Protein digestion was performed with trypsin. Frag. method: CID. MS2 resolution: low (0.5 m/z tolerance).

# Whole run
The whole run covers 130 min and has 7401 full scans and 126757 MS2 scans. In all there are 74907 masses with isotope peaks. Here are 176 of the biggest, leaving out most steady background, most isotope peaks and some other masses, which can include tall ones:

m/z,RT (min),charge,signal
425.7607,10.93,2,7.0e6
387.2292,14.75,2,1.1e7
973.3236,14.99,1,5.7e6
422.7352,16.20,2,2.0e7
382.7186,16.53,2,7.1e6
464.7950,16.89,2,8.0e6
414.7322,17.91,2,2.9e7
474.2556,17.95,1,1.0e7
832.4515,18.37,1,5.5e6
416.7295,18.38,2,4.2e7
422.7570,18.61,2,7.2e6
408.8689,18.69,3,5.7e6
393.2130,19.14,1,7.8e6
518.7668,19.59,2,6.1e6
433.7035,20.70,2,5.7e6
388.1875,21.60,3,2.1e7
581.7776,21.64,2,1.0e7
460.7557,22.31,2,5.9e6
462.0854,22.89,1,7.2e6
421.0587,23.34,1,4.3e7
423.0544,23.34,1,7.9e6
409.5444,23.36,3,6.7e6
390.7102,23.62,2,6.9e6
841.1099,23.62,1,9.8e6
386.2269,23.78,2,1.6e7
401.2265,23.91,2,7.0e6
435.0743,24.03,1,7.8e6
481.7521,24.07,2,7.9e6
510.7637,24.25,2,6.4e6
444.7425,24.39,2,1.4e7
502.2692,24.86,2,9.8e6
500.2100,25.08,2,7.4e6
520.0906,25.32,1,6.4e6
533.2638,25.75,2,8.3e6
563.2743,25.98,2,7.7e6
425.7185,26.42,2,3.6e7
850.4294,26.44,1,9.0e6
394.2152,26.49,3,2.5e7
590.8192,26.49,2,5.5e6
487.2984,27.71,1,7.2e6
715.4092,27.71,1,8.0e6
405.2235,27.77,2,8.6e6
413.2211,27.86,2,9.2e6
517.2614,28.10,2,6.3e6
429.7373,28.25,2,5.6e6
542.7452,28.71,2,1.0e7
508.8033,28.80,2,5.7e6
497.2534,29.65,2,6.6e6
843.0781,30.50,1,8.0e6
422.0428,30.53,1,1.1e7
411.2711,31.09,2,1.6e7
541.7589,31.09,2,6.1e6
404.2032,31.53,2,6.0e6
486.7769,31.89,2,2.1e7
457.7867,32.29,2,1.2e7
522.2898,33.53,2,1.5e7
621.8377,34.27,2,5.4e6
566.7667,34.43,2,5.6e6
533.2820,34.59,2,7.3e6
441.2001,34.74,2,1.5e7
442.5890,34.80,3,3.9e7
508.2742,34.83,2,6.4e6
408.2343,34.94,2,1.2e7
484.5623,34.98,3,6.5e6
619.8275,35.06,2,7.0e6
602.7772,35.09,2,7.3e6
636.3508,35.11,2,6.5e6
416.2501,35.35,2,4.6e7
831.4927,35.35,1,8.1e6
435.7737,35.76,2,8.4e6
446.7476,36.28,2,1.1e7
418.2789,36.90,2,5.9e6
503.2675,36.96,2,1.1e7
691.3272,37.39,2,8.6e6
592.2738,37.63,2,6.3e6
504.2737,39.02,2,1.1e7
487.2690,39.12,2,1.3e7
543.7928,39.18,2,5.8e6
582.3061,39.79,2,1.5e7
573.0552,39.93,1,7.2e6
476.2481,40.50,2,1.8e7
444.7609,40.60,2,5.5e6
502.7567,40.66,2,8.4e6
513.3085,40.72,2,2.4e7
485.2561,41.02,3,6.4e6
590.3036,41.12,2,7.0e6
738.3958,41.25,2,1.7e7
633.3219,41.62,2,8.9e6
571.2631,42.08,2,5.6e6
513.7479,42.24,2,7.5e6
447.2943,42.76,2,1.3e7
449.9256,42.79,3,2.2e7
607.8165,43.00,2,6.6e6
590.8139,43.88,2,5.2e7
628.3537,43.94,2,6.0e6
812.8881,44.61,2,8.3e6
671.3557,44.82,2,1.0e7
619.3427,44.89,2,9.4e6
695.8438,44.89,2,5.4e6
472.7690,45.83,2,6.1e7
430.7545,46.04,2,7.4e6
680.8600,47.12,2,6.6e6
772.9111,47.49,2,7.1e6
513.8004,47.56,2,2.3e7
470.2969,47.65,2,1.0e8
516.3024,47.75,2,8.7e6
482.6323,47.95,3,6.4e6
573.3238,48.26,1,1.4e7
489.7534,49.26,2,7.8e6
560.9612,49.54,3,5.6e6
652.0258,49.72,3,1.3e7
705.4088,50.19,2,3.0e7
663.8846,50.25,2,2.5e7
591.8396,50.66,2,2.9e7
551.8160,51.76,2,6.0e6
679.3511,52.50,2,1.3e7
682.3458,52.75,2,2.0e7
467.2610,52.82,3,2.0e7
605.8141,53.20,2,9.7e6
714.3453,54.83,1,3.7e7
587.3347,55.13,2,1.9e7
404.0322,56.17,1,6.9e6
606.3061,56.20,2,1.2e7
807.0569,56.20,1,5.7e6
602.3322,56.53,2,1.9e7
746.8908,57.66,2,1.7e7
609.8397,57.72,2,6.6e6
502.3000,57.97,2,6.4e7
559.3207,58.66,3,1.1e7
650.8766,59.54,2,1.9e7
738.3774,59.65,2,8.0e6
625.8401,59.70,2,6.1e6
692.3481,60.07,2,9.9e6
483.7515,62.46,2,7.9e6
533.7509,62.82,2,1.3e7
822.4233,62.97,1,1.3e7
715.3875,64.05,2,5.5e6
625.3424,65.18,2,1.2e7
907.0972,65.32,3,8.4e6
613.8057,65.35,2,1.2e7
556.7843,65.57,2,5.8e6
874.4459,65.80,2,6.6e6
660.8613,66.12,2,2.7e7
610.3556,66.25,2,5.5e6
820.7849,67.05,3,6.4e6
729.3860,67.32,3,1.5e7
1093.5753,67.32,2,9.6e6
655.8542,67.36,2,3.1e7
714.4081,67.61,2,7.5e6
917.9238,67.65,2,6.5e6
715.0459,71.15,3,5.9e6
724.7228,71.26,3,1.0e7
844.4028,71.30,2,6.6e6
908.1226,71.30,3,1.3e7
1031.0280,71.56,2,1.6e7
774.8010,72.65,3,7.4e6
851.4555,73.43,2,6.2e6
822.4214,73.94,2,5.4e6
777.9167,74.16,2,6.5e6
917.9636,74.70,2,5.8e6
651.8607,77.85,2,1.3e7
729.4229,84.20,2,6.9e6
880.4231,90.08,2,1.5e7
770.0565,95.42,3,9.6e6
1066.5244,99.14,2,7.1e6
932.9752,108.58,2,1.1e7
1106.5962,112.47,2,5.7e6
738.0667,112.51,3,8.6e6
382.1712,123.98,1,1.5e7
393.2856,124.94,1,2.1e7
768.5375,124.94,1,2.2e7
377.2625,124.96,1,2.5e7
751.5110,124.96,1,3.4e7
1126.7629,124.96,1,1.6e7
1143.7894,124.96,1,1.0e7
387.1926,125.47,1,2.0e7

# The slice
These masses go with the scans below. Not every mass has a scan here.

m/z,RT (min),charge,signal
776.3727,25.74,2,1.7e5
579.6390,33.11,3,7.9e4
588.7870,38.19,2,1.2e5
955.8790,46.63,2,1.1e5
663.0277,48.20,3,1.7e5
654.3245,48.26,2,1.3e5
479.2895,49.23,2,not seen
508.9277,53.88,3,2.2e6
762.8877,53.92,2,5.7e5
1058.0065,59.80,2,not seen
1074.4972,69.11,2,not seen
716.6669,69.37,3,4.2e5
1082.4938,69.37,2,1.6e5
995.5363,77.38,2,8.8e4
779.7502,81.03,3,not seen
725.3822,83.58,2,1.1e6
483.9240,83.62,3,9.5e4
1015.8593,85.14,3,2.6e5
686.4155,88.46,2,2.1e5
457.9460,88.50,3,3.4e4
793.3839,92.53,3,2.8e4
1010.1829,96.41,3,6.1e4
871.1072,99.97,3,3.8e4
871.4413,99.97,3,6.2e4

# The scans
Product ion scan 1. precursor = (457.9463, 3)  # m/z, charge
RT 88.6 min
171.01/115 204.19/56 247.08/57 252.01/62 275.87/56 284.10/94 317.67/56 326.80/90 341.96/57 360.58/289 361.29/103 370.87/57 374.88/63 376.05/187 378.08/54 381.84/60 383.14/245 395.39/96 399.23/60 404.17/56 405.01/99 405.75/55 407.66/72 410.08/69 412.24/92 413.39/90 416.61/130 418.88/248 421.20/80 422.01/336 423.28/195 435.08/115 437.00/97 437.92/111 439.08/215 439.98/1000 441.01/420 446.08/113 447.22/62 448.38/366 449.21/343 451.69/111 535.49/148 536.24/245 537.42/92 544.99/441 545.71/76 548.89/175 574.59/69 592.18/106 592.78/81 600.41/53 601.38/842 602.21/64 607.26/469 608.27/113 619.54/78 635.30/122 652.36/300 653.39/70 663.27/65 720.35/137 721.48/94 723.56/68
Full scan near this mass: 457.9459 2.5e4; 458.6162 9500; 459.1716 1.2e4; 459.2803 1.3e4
Ion assignments: [(536.24, "y4"), (607.26, "y5 +A"), (720.35, "y6 +L"), (360.58, "y6^2+"), (544.99, "y10^2+"), (601.38, "y11^2+ +I"), (171.01, "b2 +GI"), (284.10, "b3 +I"), (652.36, "b7"), (326.80, "b7^2+"), (383.14, "b8^2+ +L"), (418.88, "b9^2+ +A"), (548.89, "b11^2+ +FL"), (317.67, "b7-H2O^2+"), (537.42, "y4 13C"), (608.27, "y5 13C"), (653.39, "b7 13C")]
Shortlist:
#1 GIIPATVLAFLEK, probability 0.98

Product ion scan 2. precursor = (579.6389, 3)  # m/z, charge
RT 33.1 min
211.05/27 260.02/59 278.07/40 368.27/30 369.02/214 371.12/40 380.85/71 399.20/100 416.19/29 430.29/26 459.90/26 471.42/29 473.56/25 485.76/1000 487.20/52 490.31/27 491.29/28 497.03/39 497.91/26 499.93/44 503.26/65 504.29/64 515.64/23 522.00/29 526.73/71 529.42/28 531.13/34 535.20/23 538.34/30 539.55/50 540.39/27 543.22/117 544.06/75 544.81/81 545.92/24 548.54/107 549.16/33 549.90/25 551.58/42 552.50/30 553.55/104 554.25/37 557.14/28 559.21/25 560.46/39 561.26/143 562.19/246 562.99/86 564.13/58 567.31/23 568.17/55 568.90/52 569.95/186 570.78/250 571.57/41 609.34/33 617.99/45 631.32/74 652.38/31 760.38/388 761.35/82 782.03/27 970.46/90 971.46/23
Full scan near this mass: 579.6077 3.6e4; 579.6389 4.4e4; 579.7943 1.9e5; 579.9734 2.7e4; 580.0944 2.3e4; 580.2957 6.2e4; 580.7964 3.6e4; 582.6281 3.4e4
Ion assignments: [(416.19, "y3 +LQR"), (503.26, "y4 +S"), (631.32, "y5 +Q"), (471.42, "y8^2+ +PNV"), (499.93, "y9^2+ +G"), (543.22, "y10^2+ +S"), (652.38, "b6"), (553.55, "b11^2+"), (617.99, "b12^2+ +Q"), (782.03, "b15^2+ +SLQ"), (544.81, "b11-H2O^2+"), (399.20, "y3-NH3 or b8^2+")]
Shortlist:
#1 VSQHSISGPNVQSLQR, probability 0.99

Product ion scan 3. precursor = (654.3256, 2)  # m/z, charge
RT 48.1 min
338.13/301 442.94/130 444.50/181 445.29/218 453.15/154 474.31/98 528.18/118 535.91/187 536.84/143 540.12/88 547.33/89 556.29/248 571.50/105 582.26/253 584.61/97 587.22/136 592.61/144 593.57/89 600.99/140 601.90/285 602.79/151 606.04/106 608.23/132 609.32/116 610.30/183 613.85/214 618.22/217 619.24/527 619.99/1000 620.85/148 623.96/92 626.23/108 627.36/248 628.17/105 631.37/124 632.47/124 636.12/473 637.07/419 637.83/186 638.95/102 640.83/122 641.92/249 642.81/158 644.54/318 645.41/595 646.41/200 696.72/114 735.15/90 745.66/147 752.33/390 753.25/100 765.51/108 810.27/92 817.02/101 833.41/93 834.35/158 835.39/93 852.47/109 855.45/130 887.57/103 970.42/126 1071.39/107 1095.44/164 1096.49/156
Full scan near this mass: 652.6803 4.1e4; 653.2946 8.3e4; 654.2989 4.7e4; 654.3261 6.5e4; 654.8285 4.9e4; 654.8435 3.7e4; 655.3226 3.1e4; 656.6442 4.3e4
Ion assignments: [(338.13, "y2 +YR"), (453.15, "y3 +D"), (582.26, "y4 +E"), (752.33, "y6 +VA"), (1095.44, "y9 +DDI"), (556.29, "b5"), (855.45, "b8 +VAE"), (970.42, "b9 +D"), (645.41, "parent-H2O^2+"), (753.25, "y6 13C")]
Shortlist:
#1 IVDDIVAEDYR, probability 0.95

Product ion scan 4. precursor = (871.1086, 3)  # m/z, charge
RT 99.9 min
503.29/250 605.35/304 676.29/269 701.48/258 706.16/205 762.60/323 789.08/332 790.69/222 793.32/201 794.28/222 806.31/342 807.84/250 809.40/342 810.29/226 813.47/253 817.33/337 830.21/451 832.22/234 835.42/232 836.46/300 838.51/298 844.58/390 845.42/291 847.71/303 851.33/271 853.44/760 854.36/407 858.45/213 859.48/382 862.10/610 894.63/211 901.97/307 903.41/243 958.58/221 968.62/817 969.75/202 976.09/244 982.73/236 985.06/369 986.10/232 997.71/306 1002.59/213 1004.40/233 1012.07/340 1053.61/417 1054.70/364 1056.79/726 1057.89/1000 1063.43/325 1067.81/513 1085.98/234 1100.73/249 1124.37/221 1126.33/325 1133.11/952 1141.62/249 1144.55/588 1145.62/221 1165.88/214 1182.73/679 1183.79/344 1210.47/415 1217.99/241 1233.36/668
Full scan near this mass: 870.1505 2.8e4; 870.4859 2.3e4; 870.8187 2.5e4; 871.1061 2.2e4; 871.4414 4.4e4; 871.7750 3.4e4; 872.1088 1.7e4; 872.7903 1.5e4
Ion assignments: [(676.29, "y6"), (903.41, "y8 +NL"), (1063.43, "y9 +C(cam)"), (1210.47, "y10 +F"), (706.16, "y12^2+ +EA"), (790.69, "y14^2+ +LG"), (1085.98, "y19^2+"), (1144.55, "b10"), (701.48, "b13^2+ +GEA"), (968.62, "b17^2+"), (1012.07, "b18^2+ +S"), (1133.11, "b20^2+ +EI"), (1182.73, "b21^2+ +V"), (1233.36, "b22^2+ +T"), (1145.62, "b10 13C")]
Shortlist:
#1 TLNLAQQDFLGEAFC(cam)NLSEIVTK, probability 0.99

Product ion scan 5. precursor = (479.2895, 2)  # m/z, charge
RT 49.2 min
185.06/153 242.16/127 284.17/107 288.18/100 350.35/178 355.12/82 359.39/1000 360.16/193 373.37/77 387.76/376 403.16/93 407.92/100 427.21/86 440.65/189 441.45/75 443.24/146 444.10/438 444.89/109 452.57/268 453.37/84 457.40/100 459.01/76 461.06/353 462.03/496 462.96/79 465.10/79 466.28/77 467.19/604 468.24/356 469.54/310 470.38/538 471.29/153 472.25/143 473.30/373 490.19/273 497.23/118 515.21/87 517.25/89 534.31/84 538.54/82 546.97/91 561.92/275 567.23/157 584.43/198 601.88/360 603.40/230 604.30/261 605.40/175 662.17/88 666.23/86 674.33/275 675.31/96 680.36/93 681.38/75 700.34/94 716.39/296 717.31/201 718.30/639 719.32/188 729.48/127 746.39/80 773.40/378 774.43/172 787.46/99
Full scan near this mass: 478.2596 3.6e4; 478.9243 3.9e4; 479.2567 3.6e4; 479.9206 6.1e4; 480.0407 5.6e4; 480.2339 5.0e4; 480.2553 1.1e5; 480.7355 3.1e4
Ion assignments: [(288.18, "y2 +LR"), (403.16, "y3 +D"), (490.19, "y4 +S"), (603.40, "y5 +L"), (674.33, "y6 +A"), (773.40, "y7 +V"), (185.06, "b2 +IA"), (284.17, "b3 +V"), (355.12, "b4 +A"), (470.38, "parent-H2O^2+"), (675.31, "y6 13C"), (774.43, "y7 13C")]
Shortlist:
#1 IAVALSDLR, probability 0.90

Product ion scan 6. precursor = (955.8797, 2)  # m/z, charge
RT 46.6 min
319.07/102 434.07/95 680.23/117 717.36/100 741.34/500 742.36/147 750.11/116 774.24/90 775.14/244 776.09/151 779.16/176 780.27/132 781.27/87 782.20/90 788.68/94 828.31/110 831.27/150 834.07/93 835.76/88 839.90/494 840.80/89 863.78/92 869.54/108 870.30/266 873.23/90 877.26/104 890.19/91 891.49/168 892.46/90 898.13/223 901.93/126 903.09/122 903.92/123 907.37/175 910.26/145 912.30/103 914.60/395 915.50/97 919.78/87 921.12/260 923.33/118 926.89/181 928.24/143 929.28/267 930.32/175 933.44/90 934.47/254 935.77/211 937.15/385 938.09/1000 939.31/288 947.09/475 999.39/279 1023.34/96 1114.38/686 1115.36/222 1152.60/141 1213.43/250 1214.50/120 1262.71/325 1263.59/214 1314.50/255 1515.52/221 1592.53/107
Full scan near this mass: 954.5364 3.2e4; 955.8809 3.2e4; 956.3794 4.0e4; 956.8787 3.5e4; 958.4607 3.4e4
Ion assignments: [(319.07, "y3 +SGR"), (434.07, "y4 +D"), (741.34, "y6 +C(cam)F"), (870.30, "y7 +E"), (999.39, "y8 +E"), (1114.38, "y9 +D"), (1213.43, "y10 +V"), (1314.50, "y11 +T"), (1515.52, "y13 +SN"), (839.90, "y14^2+ +Y"), (912.30, "b8"), (1592.53, "b13"), (680.23, "b6-H2O"), (1023.34, "b9-H2O"), (947.09, "parent-H2O^2+"), (742.36, "y6 13C"), (1115.36, "y9 13C"), (1214.50, "y10 13C")]
Shortlist:
#1 TMYSNTVDEEC(cam)FDSGR, probability 0.99

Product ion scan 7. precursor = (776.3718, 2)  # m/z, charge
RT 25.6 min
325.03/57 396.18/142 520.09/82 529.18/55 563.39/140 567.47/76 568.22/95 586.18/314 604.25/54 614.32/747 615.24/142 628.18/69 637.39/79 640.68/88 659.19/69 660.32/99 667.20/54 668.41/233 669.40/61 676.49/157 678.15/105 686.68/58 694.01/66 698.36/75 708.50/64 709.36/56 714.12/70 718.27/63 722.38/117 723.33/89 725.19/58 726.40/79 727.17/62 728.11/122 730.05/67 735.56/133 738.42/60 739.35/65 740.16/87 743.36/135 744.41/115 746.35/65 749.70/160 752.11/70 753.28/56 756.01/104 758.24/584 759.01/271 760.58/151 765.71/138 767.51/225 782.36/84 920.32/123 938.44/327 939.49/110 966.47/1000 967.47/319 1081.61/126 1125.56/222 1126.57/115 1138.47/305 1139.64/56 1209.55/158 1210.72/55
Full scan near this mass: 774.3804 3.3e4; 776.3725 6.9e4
Ion assignments: [(614.32, "y6"), (782.36, "y8 +PA"), (966.47, "y10 +PS"), (1081.61, "y11 +D"), (1138.47, "y12 +G"), (1209.55, "y13 +A"), (676.49, "y15^2+ +AA"), (586.18, "b7"), (938.44, "b11"), (668.41, "y7-NH3"), (325.03, "b4-H2O"), (396.18, "b5-H2O"), (568.22, "b7-H2O"), (920.32, "b11-H2O"), (767.51, "parent-H2O^2+"), (615.24, "y6 13C"), (669.40, "y7-NH3 13C"), (939.49, "b11 13C"), (967.47, "y10 13C"), (1139.64, "y12 13C"), (1210.72, "y13 13C")]
Shortlist:
#1 EAAAAGDPSPAPPSGTR, probability 0.99

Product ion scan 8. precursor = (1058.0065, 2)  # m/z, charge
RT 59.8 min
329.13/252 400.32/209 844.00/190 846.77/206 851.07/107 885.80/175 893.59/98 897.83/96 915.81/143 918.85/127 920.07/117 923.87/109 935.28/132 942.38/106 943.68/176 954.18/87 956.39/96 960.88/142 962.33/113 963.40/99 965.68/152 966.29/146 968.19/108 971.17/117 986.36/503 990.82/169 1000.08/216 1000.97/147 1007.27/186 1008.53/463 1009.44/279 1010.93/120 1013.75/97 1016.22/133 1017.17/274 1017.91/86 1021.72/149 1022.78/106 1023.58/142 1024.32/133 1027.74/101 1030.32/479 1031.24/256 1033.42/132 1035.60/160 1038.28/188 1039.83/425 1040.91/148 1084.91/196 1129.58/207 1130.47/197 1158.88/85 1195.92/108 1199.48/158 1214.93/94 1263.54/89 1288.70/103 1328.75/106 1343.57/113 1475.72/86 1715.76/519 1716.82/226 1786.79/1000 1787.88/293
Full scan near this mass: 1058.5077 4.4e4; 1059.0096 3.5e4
Ion assignments: [(329.13, "y4"), (400.32, "y5 +A"), (986.36, "y11"), (1199.48, "y13 +NV"), (893.59, "y18^2+"), (1030.32, "b9"), (1129.58, "b10 +V"), (1715.76, "b16"), (1786.79, "b17 +A"), (942.38, "b18^2+ +P"), (1031.24, "b9 13C"), (1716.82, "b16 13C"), (1787.88, "b17 13C")]
Shortlist:
#1 SLEELSKENVGDDDAIAPGGV, probability 0.90

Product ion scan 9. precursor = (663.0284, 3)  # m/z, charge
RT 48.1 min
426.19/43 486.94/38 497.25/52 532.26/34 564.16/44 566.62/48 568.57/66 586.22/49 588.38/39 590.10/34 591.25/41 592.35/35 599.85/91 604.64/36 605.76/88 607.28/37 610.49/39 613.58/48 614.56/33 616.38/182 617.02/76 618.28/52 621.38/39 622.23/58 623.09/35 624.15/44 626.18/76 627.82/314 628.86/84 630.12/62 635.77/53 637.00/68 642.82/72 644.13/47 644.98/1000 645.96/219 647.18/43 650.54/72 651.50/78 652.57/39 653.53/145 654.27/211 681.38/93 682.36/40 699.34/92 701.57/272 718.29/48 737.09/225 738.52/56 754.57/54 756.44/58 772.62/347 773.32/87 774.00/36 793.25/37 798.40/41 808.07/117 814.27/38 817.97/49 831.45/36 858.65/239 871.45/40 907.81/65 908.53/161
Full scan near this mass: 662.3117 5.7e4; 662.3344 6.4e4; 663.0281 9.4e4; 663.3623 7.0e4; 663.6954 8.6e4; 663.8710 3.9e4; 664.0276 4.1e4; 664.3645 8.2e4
Ion assignments: [(616.38, "y12^2+"), (644.98, "y13^2+ +G"), (701.57, "y14^2+ +L"), (737.09, "y15^2+ +A"), (772.62, "y16^2+ +A"), (808.07, "y17^2+ +A"), (858.65, "y18^2+ +T"), (605.76, "y19^3+ +V"), (756.44, "b9"), (681.38, "b8-H2O"), (699.34, "b8 or b16^2+"), (682.36, "b8-H2O 13C")]
Shortlist:
#1 ATVTAAALGVDPTAASSDIKK, probability 0.99

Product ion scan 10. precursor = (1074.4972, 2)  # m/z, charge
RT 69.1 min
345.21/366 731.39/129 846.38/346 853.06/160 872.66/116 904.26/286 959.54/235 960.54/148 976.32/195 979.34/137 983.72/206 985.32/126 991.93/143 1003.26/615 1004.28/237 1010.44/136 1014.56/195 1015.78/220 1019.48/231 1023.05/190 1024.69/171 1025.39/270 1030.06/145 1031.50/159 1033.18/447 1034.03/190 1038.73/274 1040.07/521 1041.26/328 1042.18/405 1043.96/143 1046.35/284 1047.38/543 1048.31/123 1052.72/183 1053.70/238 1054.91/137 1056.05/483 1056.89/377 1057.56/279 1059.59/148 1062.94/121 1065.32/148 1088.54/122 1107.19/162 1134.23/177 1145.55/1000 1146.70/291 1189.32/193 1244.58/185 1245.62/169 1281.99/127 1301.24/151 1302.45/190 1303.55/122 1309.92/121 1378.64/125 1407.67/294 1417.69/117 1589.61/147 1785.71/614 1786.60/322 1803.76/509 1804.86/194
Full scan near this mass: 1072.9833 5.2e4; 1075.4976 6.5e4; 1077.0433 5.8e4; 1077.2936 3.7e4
Ion assignments: [(345.21, "y3 +PTK"), (731.39, "y7"), (846.38, "y8 +D"), (959.54, "y9 +I"), (1088.54, "y10 +E"), (1145.55, "y11 +G"), (1244.58, "y12 +V"), (1407.67, "y13 +Y"), (904.26, "b7"), (1003.26, "b8 +V"), (1189.32, "b10 +GE"), (1302.45, "b11 +I"), (1589.61, "b14 +DAT"), (1803.76, "b16 +TI"), (1030.06, "y18-H2O^2+"), (985.32, "b8-H2O"), (1785.71, "b16-H2O"), (1065.32, "parent-H2O^2+"), (960.54, "y9 13C"), (1004.28, "b8 13C"), (1146.70, "y11 13C"), (1245.62, "y12 13C"), (1303.55, "b11 13C"), (1786.60, "b16-H2O 13C"), (1804.86, "b16 13C")]
Shortlist:
#1 AMMDEYYVGEIDATTIPTK, probability 0.99

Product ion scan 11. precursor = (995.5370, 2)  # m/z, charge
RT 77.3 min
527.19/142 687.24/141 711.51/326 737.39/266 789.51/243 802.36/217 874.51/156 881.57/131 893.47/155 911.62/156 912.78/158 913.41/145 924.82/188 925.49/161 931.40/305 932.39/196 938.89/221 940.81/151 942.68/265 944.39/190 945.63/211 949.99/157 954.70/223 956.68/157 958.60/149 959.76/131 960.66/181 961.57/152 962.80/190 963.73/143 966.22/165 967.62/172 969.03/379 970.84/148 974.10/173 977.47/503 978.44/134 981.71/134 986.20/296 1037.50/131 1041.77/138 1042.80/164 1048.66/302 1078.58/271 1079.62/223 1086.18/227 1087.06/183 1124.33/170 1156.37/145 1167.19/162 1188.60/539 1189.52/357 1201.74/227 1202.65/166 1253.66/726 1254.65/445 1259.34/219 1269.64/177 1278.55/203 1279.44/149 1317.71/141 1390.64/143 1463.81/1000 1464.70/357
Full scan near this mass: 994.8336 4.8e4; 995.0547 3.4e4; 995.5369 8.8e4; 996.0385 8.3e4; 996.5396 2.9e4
Ion assignments: [(687.24, "y6"), (913.41, "y8 +IL"), (1253.66, "y12"), (1463.81, "y14 +PI"), (527.19, "b5"), (737.39, "b7 +PI"), (1390.64, "b14"), (1254.65, "y12 13C"), (1464.70, "y14 13C")]
Shortlist:
#1 LPGC(cam)VPIPGADILSPLQDK, probability 0.90

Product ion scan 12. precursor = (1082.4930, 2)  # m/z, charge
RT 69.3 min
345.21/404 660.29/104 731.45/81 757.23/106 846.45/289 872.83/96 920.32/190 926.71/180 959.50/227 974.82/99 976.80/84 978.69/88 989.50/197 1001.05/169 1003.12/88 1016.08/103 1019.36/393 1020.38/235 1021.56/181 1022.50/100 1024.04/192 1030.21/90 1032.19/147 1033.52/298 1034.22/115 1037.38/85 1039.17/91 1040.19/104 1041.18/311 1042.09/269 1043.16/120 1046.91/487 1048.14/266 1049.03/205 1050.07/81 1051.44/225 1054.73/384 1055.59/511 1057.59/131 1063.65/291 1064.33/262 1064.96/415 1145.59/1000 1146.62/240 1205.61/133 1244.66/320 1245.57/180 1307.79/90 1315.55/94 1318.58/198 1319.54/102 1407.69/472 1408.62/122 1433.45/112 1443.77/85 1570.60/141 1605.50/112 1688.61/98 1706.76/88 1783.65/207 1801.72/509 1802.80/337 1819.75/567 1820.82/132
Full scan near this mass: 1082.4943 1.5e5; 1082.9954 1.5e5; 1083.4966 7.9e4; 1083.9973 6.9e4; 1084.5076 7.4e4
Relative to scan 10, this peptide measures about 15.99 Da heavier. The peaks in common include scan 10's y3, y7, y8, y9, y11, y12 and y13. Moved by the same mass: scan 10's b7 to 920.32, b8 to 1019.36, b11 to 1318.58, b14 to 1605.50, b16 to 1819.75.
Ion assignments: [(345.21, "y3 +PTK"), (660.29, "y6 +TTI"), (731.45, "y7 +A"), (846.45, "y8 +D"), (959.50, "y9 +I"), (1145.59, "y11 +GE"), (1244.66, "y12 +V"), (1407.69, "y13 +Y"), (1046.91, "y18^2+"), (757.23, "b6"), (920.32, "b7 +Y"), (1019.36, "b8 +V"), (1318.58, "b11 +GEI"), (1433.45, "b12 +D"), (1605.50, "b14 +AT"), (1706.76, "b15 +T"), (1819.75, "b16 +I"), (1688.61, "b15-H2O"), (1801.72, "b16-H2O"), (1020.38, "b8 13C"), (1146.62, "y11 13C"), (1245.57, "y12 13C"), (1319.54, "b11 13C"), (1408.62, "y13 13C"), (1802.80, "b16-H2O 13C"), (1820.82, "b16 13C")]
Shortlist:
#1 AMM(ox)DEYYVGEIDATTIPTK, probability 0.50
#2 AM(ox)MDEYYVGEIDATTIPTK, probability 0.45

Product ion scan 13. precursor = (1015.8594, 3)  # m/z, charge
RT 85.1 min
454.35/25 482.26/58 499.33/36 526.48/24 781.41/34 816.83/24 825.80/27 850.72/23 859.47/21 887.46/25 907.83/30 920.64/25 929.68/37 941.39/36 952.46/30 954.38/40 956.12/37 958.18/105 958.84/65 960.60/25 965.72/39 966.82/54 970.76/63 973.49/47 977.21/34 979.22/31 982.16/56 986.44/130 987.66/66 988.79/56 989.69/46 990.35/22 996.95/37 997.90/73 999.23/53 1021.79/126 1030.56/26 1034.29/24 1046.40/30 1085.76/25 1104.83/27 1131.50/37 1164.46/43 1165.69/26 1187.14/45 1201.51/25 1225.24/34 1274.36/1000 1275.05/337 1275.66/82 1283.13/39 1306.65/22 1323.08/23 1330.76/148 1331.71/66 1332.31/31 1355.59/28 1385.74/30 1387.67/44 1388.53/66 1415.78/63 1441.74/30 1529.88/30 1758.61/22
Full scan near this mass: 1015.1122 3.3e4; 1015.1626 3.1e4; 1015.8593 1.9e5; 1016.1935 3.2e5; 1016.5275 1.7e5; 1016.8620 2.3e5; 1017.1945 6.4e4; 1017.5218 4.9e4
Ion assignments: [(986.44, "y10"), (1085.76, "y11 +V"), (1385.74, "y14 +GGW"), (1274.36, "y24^2+"), (1330.76, "y25^2+ +I"), (1415.78, "y27^2+ +GI"), (859.47, "b16^2+"), (1030.56, "b19^2+ +GWV"), (482.26, "b5-NH3"), (1021.79, "b19-H2O^2+")]
Shortlist:
#1 QSGIIPMLDLAQQQHGGWVPVAAMDAIAK, probability 0.99

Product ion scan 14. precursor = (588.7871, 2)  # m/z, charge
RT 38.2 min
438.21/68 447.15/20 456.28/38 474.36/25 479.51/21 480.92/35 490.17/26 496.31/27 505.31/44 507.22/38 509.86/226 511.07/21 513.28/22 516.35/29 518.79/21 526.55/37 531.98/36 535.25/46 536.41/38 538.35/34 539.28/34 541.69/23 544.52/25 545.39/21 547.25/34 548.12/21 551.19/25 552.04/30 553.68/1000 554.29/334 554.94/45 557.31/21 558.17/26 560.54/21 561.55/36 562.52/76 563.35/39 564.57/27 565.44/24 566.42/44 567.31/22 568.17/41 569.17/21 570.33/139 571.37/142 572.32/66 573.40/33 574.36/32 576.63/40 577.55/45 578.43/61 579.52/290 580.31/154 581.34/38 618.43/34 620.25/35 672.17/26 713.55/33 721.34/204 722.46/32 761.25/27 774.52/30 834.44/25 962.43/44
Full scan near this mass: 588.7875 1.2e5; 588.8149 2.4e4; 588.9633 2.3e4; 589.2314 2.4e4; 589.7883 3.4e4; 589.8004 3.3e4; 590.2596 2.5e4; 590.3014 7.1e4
Ion assignments: [(505.31, "y5"), (620.25, "y6 +D"), (721.34, "y7 +T"), (834.44, "y8 +I"), (509.86, "y10^2+ +PS"), (456.28, "b5"), (557.31, "b6 +T"), (438.21, "b5-H2O"), (579.52, "parent-H2O^2+"), (722.46, "y7 13C")]
Shortlist:
#1 TGPSITDAAMGR, probability 0.99

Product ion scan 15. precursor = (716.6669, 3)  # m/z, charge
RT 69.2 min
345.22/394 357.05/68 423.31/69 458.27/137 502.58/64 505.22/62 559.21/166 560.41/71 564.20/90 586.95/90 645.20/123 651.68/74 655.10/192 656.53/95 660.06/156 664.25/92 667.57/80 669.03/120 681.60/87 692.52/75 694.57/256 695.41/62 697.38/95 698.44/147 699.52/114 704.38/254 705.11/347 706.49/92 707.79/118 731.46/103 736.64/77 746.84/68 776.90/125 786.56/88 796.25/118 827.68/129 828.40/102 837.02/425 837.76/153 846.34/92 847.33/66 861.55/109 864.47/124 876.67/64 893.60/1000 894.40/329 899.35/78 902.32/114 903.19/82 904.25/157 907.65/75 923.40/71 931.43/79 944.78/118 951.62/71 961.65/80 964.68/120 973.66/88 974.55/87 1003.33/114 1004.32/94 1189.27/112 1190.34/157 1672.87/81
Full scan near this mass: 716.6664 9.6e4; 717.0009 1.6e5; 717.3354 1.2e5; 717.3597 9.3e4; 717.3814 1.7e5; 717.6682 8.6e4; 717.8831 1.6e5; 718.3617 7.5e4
The same neutral mass as scan 10, in a different charge state and at about the same time. Recurring here: scan 10's b7, b8, b10, y3, y7 and y8.
Ion assignments: [(345.22, "y3 +PTK"), (458.27, "y4 +I"), (559.21, "y5 +T"), (731.46, "y7 +AT"), (846.34, "y8 +D"), (704.38, "y13^2+"), (973.66, "y17^2+"), (904.25, "b7"), (1003.33, "b8 +V"), (1189.27, "b10 +GE"), (651.68, "b11^2+ +I"), (902.32, "b16^2+"), (828.40, "y8-H2O"), (564.20, "y11-H2O^2+"), (776.90, "y14-H2O^2+"), (837.02, "b15-H2O^2+"), (893.60, "b16-H2O^2+")]
Shortlist:
#1 AMMDEYYVGEIDATTIPTK, probability 0.99

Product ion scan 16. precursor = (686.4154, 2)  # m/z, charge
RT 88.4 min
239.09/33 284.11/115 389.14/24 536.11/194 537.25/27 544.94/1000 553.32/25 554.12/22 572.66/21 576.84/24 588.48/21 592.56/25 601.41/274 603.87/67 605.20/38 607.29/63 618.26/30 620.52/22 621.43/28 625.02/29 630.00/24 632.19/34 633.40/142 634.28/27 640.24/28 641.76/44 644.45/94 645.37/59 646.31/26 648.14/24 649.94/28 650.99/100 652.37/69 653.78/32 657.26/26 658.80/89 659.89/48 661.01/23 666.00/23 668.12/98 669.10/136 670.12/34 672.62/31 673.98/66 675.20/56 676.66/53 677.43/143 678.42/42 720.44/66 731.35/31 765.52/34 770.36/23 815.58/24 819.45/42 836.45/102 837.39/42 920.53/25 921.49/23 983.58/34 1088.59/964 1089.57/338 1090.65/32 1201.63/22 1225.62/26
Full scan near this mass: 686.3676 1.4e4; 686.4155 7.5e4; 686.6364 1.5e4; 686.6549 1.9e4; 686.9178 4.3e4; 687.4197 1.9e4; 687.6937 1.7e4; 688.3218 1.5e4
Same neutral mass as scan 1, in a different charge state and at about the same time. Shared peaks include scan 1's b3, b7, y4, y5, y6, y10^2+ and y11^2+.
Ion assignments: [(389.14, "y3 +LEK"), (536.11, "y4 +F"), (607.29, "y5 +A"), (720.44, "y6 +L"), (819.45, "y7 +V"), (920.53, "y8 +T"), (1088.59, "y10 +PA"), (544.94, "y10^2+"), (1201.63, "y11 +I"), (601.41, "y11^2+"), (284.11, "b3 +GII"), (553.32, "b6 +PAT"), (652.37, "b7 +V"), (765.52, "b8 +L"), (836.45, "b9 +A"), (983.58, "b10 +F"), (1225.62, "b12 +LE"), (677.43, "parent-H2O^2+"), (537.25, "y4 13C"), (837.39, "b9 13C"), (1089.57, "y10 13C")]
Shortlist:
#1 GIIPATVLAFLEK, probability 0.99

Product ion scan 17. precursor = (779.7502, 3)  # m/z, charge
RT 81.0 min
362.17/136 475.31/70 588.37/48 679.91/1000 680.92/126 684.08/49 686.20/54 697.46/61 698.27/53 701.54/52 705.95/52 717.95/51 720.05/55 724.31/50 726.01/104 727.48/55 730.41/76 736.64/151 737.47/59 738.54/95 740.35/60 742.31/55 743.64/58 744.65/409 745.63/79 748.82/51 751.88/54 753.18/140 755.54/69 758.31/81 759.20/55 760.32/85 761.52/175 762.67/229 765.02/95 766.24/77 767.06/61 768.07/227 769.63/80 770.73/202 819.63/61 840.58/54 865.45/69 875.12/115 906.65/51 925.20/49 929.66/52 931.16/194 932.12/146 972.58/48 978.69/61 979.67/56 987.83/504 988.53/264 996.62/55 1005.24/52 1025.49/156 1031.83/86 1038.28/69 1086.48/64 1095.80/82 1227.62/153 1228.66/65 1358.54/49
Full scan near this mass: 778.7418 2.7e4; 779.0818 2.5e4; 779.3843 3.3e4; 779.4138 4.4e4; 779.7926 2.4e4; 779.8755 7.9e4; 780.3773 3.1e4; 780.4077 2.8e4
Ion assignments: [(906.65, "y8"), (996.62, "y18^2+"), (761.52, "b7"), (588.37, "b11^2+"), (744.65, "b14^2+ +RVG"), (931.16, "b17^2+ +YPI"), (987.83, "b18^2+ +L"), (1038.28, "b19^2+ +T"), (1095.80, "b20^2+ +D"), (988.53, "y9-NH3")]
Shortlist:
#1 NMVESLSVPAFRVGYPILTDK at M+1, probability 0.99

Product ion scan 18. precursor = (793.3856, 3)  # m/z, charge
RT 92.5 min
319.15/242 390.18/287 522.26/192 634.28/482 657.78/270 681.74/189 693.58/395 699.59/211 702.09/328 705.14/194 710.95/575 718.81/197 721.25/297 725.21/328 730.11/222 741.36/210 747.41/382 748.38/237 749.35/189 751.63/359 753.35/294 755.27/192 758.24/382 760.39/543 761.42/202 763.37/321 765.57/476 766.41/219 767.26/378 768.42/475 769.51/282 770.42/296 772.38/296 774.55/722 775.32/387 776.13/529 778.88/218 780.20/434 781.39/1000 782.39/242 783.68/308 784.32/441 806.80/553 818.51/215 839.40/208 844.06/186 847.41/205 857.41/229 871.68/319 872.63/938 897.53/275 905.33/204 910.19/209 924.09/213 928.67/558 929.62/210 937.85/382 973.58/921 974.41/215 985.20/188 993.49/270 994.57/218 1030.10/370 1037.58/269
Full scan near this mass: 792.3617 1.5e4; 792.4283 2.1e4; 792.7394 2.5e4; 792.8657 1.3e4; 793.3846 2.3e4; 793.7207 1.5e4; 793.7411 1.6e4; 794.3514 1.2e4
Ion assignments: [(319.15, "y3 +DGK"), (634.28, "y6 +MAL"), (747.41, "y7 +I"), (818.51, "y8 +A"), (905.33, "y9 +S"), (725.21, "y14^2+"), (928.67, "y18^2+"), (985.20, "y19^2+ +I"), (522.26, "b5"), (857.41, "b8 +TYA"), (657.78, "b12^2+"), (693.58, "b13^2+ +A"), (780.20, "b15^2+ +SS"), (872.63, "b17^2+ +AI"), (937.85, "b18^2+ +M"), (973.58, "b19^2+ +A"), (1030.10, "b20^2+ +L"), (839.40, "b8-H2O"), (748.38, "y7 13C")]
Shortlist:
#1 GFGFITYAAEEQASSAIMALDGK at M+1, probability 0.90

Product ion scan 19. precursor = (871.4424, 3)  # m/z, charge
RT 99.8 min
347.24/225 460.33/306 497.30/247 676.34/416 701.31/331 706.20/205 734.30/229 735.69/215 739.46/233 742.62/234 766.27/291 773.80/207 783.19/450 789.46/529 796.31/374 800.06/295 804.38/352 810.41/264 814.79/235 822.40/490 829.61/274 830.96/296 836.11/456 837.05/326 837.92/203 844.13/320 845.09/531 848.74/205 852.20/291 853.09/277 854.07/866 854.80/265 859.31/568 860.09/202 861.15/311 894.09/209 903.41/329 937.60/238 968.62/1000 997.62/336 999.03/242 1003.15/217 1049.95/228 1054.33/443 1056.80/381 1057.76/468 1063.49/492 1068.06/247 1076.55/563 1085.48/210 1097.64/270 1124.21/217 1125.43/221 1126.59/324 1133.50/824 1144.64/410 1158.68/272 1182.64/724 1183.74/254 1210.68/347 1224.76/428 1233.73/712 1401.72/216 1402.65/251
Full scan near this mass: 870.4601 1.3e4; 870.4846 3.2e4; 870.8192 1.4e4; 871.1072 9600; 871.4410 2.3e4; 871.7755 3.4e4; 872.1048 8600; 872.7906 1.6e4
Ion assignments: [(347.24, "y3 +VTK"), (460.33, "y4 +I"), (676.34, "y6 +SE"), (789.46, "y7 +L"), (903.41, "y8 +N"), (1063.49, "y9 +C(cam)"), (1210.68, "y10 +F"), (706.20, "y12^2+ +EA"), (734.30, "y13^2+ +G"), (1049.95, "y18^2+"), (1085.48, "y19^2+ +A"), (1144.64, "b10"), (1401.72, "b13 +GEA"), (701.31, "b13^2+"), (854.80, "b15^2+ +FC(cam)"), (968.62, "b17^2+ +NL"), (1076.55, "b19^2+ +SE"), (1133.50, "b20^2+ +I"), (1182.64, "b21^2+ +V"), (1126.59, "b10-H2O"), (1003.15, "b18-H2O^2+"), (1124.21, "b20-H2O^2+")]
Shortlist:
#1 TLNLAQQDFLGEAFC(cam)NLSEIVTK at M+1, probability 0.99

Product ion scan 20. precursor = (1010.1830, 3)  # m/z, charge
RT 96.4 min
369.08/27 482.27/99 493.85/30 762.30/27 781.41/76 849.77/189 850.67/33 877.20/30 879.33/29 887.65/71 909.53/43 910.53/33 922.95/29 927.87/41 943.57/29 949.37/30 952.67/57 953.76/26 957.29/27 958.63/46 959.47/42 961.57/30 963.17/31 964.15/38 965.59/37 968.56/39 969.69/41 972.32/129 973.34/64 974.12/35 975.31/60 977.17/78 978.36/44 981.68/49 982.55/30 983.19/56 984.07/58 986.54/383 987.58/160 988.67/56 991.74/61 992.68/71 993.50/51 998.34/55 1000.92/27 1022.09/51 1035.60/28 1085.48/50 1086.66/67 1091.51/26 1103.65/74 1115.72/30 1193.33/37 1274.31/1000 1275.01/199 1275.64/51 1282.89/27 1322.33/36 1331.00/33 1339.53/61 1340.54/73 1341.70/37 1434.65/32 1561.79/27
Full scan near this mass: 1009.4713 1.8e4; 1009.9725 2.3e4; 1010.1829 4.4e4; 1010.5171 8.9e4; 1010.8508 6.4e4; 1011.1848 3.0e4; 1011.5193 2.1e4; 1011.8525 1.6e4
Relative to scan 13, the neutral mass is about 17.03 Da lighter. Recurring here: scan 13's y10, y11 and y24^2+. Shifted by that mass, divided by the ion's charge: that scan's b19^2+ to 1022.09.
Ion assignments: [(986.54, "y10"), (1085.48, "y11 +V"), (1103.65, "y21^2+"), (1274.31, "y24^2+ +PML"), (849.77, "y24^3+"), (369.08, "b4"), (482.27, "b5 +I"), (972.32, "b18^2+"), (1022.09, "b19^2+ +V"), (968.56, "y10-H2O"), (987.58, "y10 13C")]
Shortlist:
#1 (pyro)-QSGIIPMLDLAQQQHGGWVPVAAMDAIAK, probability 0.90

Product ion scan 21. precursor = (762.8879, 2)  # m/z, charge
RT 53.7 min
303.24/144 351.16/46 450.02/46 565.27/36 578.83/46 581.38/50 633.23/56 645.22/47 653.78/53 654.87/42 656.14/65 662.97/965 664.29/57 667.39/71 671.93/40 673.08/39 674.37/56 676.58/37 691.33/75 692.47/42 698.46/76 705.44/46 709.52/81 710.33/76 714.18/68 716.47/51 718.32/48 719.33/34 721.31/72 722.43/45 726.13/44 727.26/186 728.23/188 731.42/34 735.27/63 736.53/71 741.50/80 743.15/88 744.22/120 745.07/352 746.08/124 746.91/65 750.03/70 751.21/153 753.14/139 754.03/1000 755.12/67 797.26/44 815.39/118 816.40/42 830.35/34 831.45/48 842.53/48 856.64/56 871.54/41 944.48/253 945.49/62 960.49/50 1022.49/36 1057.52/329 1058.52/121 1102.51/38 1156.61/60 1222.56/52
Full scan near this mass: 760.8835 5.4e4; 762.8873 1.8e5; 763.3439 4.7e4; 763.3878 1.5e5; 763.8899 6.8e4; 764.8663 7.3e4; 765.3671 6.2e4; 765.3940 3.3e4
Ion assignments: [(303.24, "y2 +KR"), (565.27, "y4 +FD"), (728.23, "y5 +Y"), (815.39, "y6 +S"), (944.48, "y7 +E"), (1057.52, "y8 +I"), (1156.61, "y9 +V"), (578.83, "y9^2+"), (662.97, "y11^2+ +PA"), (581.38, "b6"), (960.49, "b9 +ESY"), (1222.56, "b11 +FD"), (351.16, "b4-H2O"), (754.03, "parent-H2O^2+"), (816.40, "y6 13C"), (945.49, "y7 13C"), (1058.52, "y8 13C")]
Shortlist:
#1 EAPAVIESYFDKR, probability 0.99

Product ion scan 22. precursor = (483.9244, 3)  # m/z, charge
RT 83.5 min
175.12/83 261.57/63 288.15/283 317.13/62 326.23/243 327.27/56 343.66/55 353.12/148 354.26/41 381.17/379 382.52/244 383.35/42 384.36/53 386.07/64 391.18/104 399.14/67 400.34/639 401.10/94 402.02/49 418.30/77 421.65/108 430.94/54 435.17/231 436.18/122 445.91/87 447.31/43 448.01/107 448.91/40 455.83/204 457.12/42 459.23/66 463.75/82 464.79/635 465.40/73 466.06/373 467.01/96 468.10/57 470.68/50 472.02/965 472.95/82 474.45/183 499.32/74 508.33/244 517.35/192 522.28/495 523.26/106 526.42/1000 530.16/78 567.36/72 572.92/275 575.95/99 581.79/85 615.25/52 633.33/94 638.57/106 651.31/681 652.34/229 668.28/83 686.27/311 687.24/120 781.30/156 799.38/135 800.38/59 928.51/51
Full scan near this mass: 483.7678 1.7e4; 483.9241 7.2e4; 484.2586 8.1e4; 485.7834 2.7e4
Ion assignments: [(175.12, "y1 +R"), (288.15, "y2 +I"), (435.17, "y3 +F"), (522.28, "y4 +S"), (261.57, "y4^2+"), (651.31, "y5 +E"), (326.23, "y5^2+"), (526.42, "y9^2+"), (575.95, "y10^2+ +V"), (399.14, "b4"), (615.25, "b6 +SE"), (686.27, "b7 +A"), (343.66, "b7^2+"), (799.38, "b8 +I"), (400.34, "b8^2+"), (928.51, "b9 +E"), (464.79, "b9^2+"), (508.33, "b10^2+ +S"), (581.79, "b11^2+ +F"), (638.57, "b12^2+ +I"), (633.33, "y5-H2O"), (517.35, "y9-H2O^2+"), (381.17, "b4-H2O"), (668.28, "b7-H2O"), (391.18, "b8-H2O^2+"), (455.83, "b9-H2O^2+"), (499.32, "b10-H2O^2+"), (572.92, "b11-H2O^2+"), (523.26, "y4 13C"), (652.34, "y5 13C"), (687.24, "b7 13C"), (800.38, "b8 13C")]
Shortlist:
#1 EGLVSEAIESFIR, probability 0.99

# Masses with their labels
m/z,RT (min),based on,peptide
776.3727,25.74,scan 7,EAAAAGDPSPAPPSGTR
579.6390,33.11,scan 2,VSQHSISGPNVQSLQR
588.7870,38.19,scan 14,TGPSITDAAMGR
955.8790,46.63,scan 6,TMYSNTVDEEC(cam)FDSGR
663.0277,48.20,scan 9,ATVTAAALGVDPTAASSDIKK
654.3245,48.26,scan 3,IVDDIVAEDYR
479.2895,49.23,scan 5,IAVALSDLR
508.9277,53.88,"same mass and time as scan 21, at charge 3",EAPAVIESYFDKR
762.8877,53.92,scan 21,EAPAVIESYFDKR
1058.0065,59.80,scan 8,SLEELSKENVGDDDAIAPGGV
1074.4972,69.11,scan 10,AMMDEYYVGEIDATTIPTK
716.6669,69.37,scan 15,AMMDEYYVGEIDATTIPTK
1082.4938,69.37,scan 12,AMM(ox)DEYYVGEIDATTIPTK (site uncertain)
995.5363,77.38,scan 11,LPGC(cam)VPIPGADILSPLQDK
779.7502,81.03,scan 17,NMVESLSVPAFRVGYPILTDK at M+1
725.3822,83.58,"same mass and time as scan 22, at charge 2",EGLVSEAIESFIR
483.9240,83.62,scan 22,EGLVSEAIESFIR
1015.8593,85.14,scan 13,QSGIIPMLDLAQQQHGGWVPVAAMDAIAK
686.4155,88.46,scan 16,GIIPATVLAFLEK
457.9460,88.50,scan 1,GIIPATVLAFLEK
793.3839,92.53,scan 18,GFGFITYAAEEQASSAIMALDGK at M+1
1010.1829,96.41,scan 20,(pyro)-QSGIIPMLDLAQQQHGGWVPVAAMDAIAK
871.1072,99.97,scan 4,TLNLAQQDFLGEAFC(cam)NLSEIVTK
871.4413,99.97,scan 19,TLNLAQQDFLGEAFC(cam)NLSEIVTK at M+1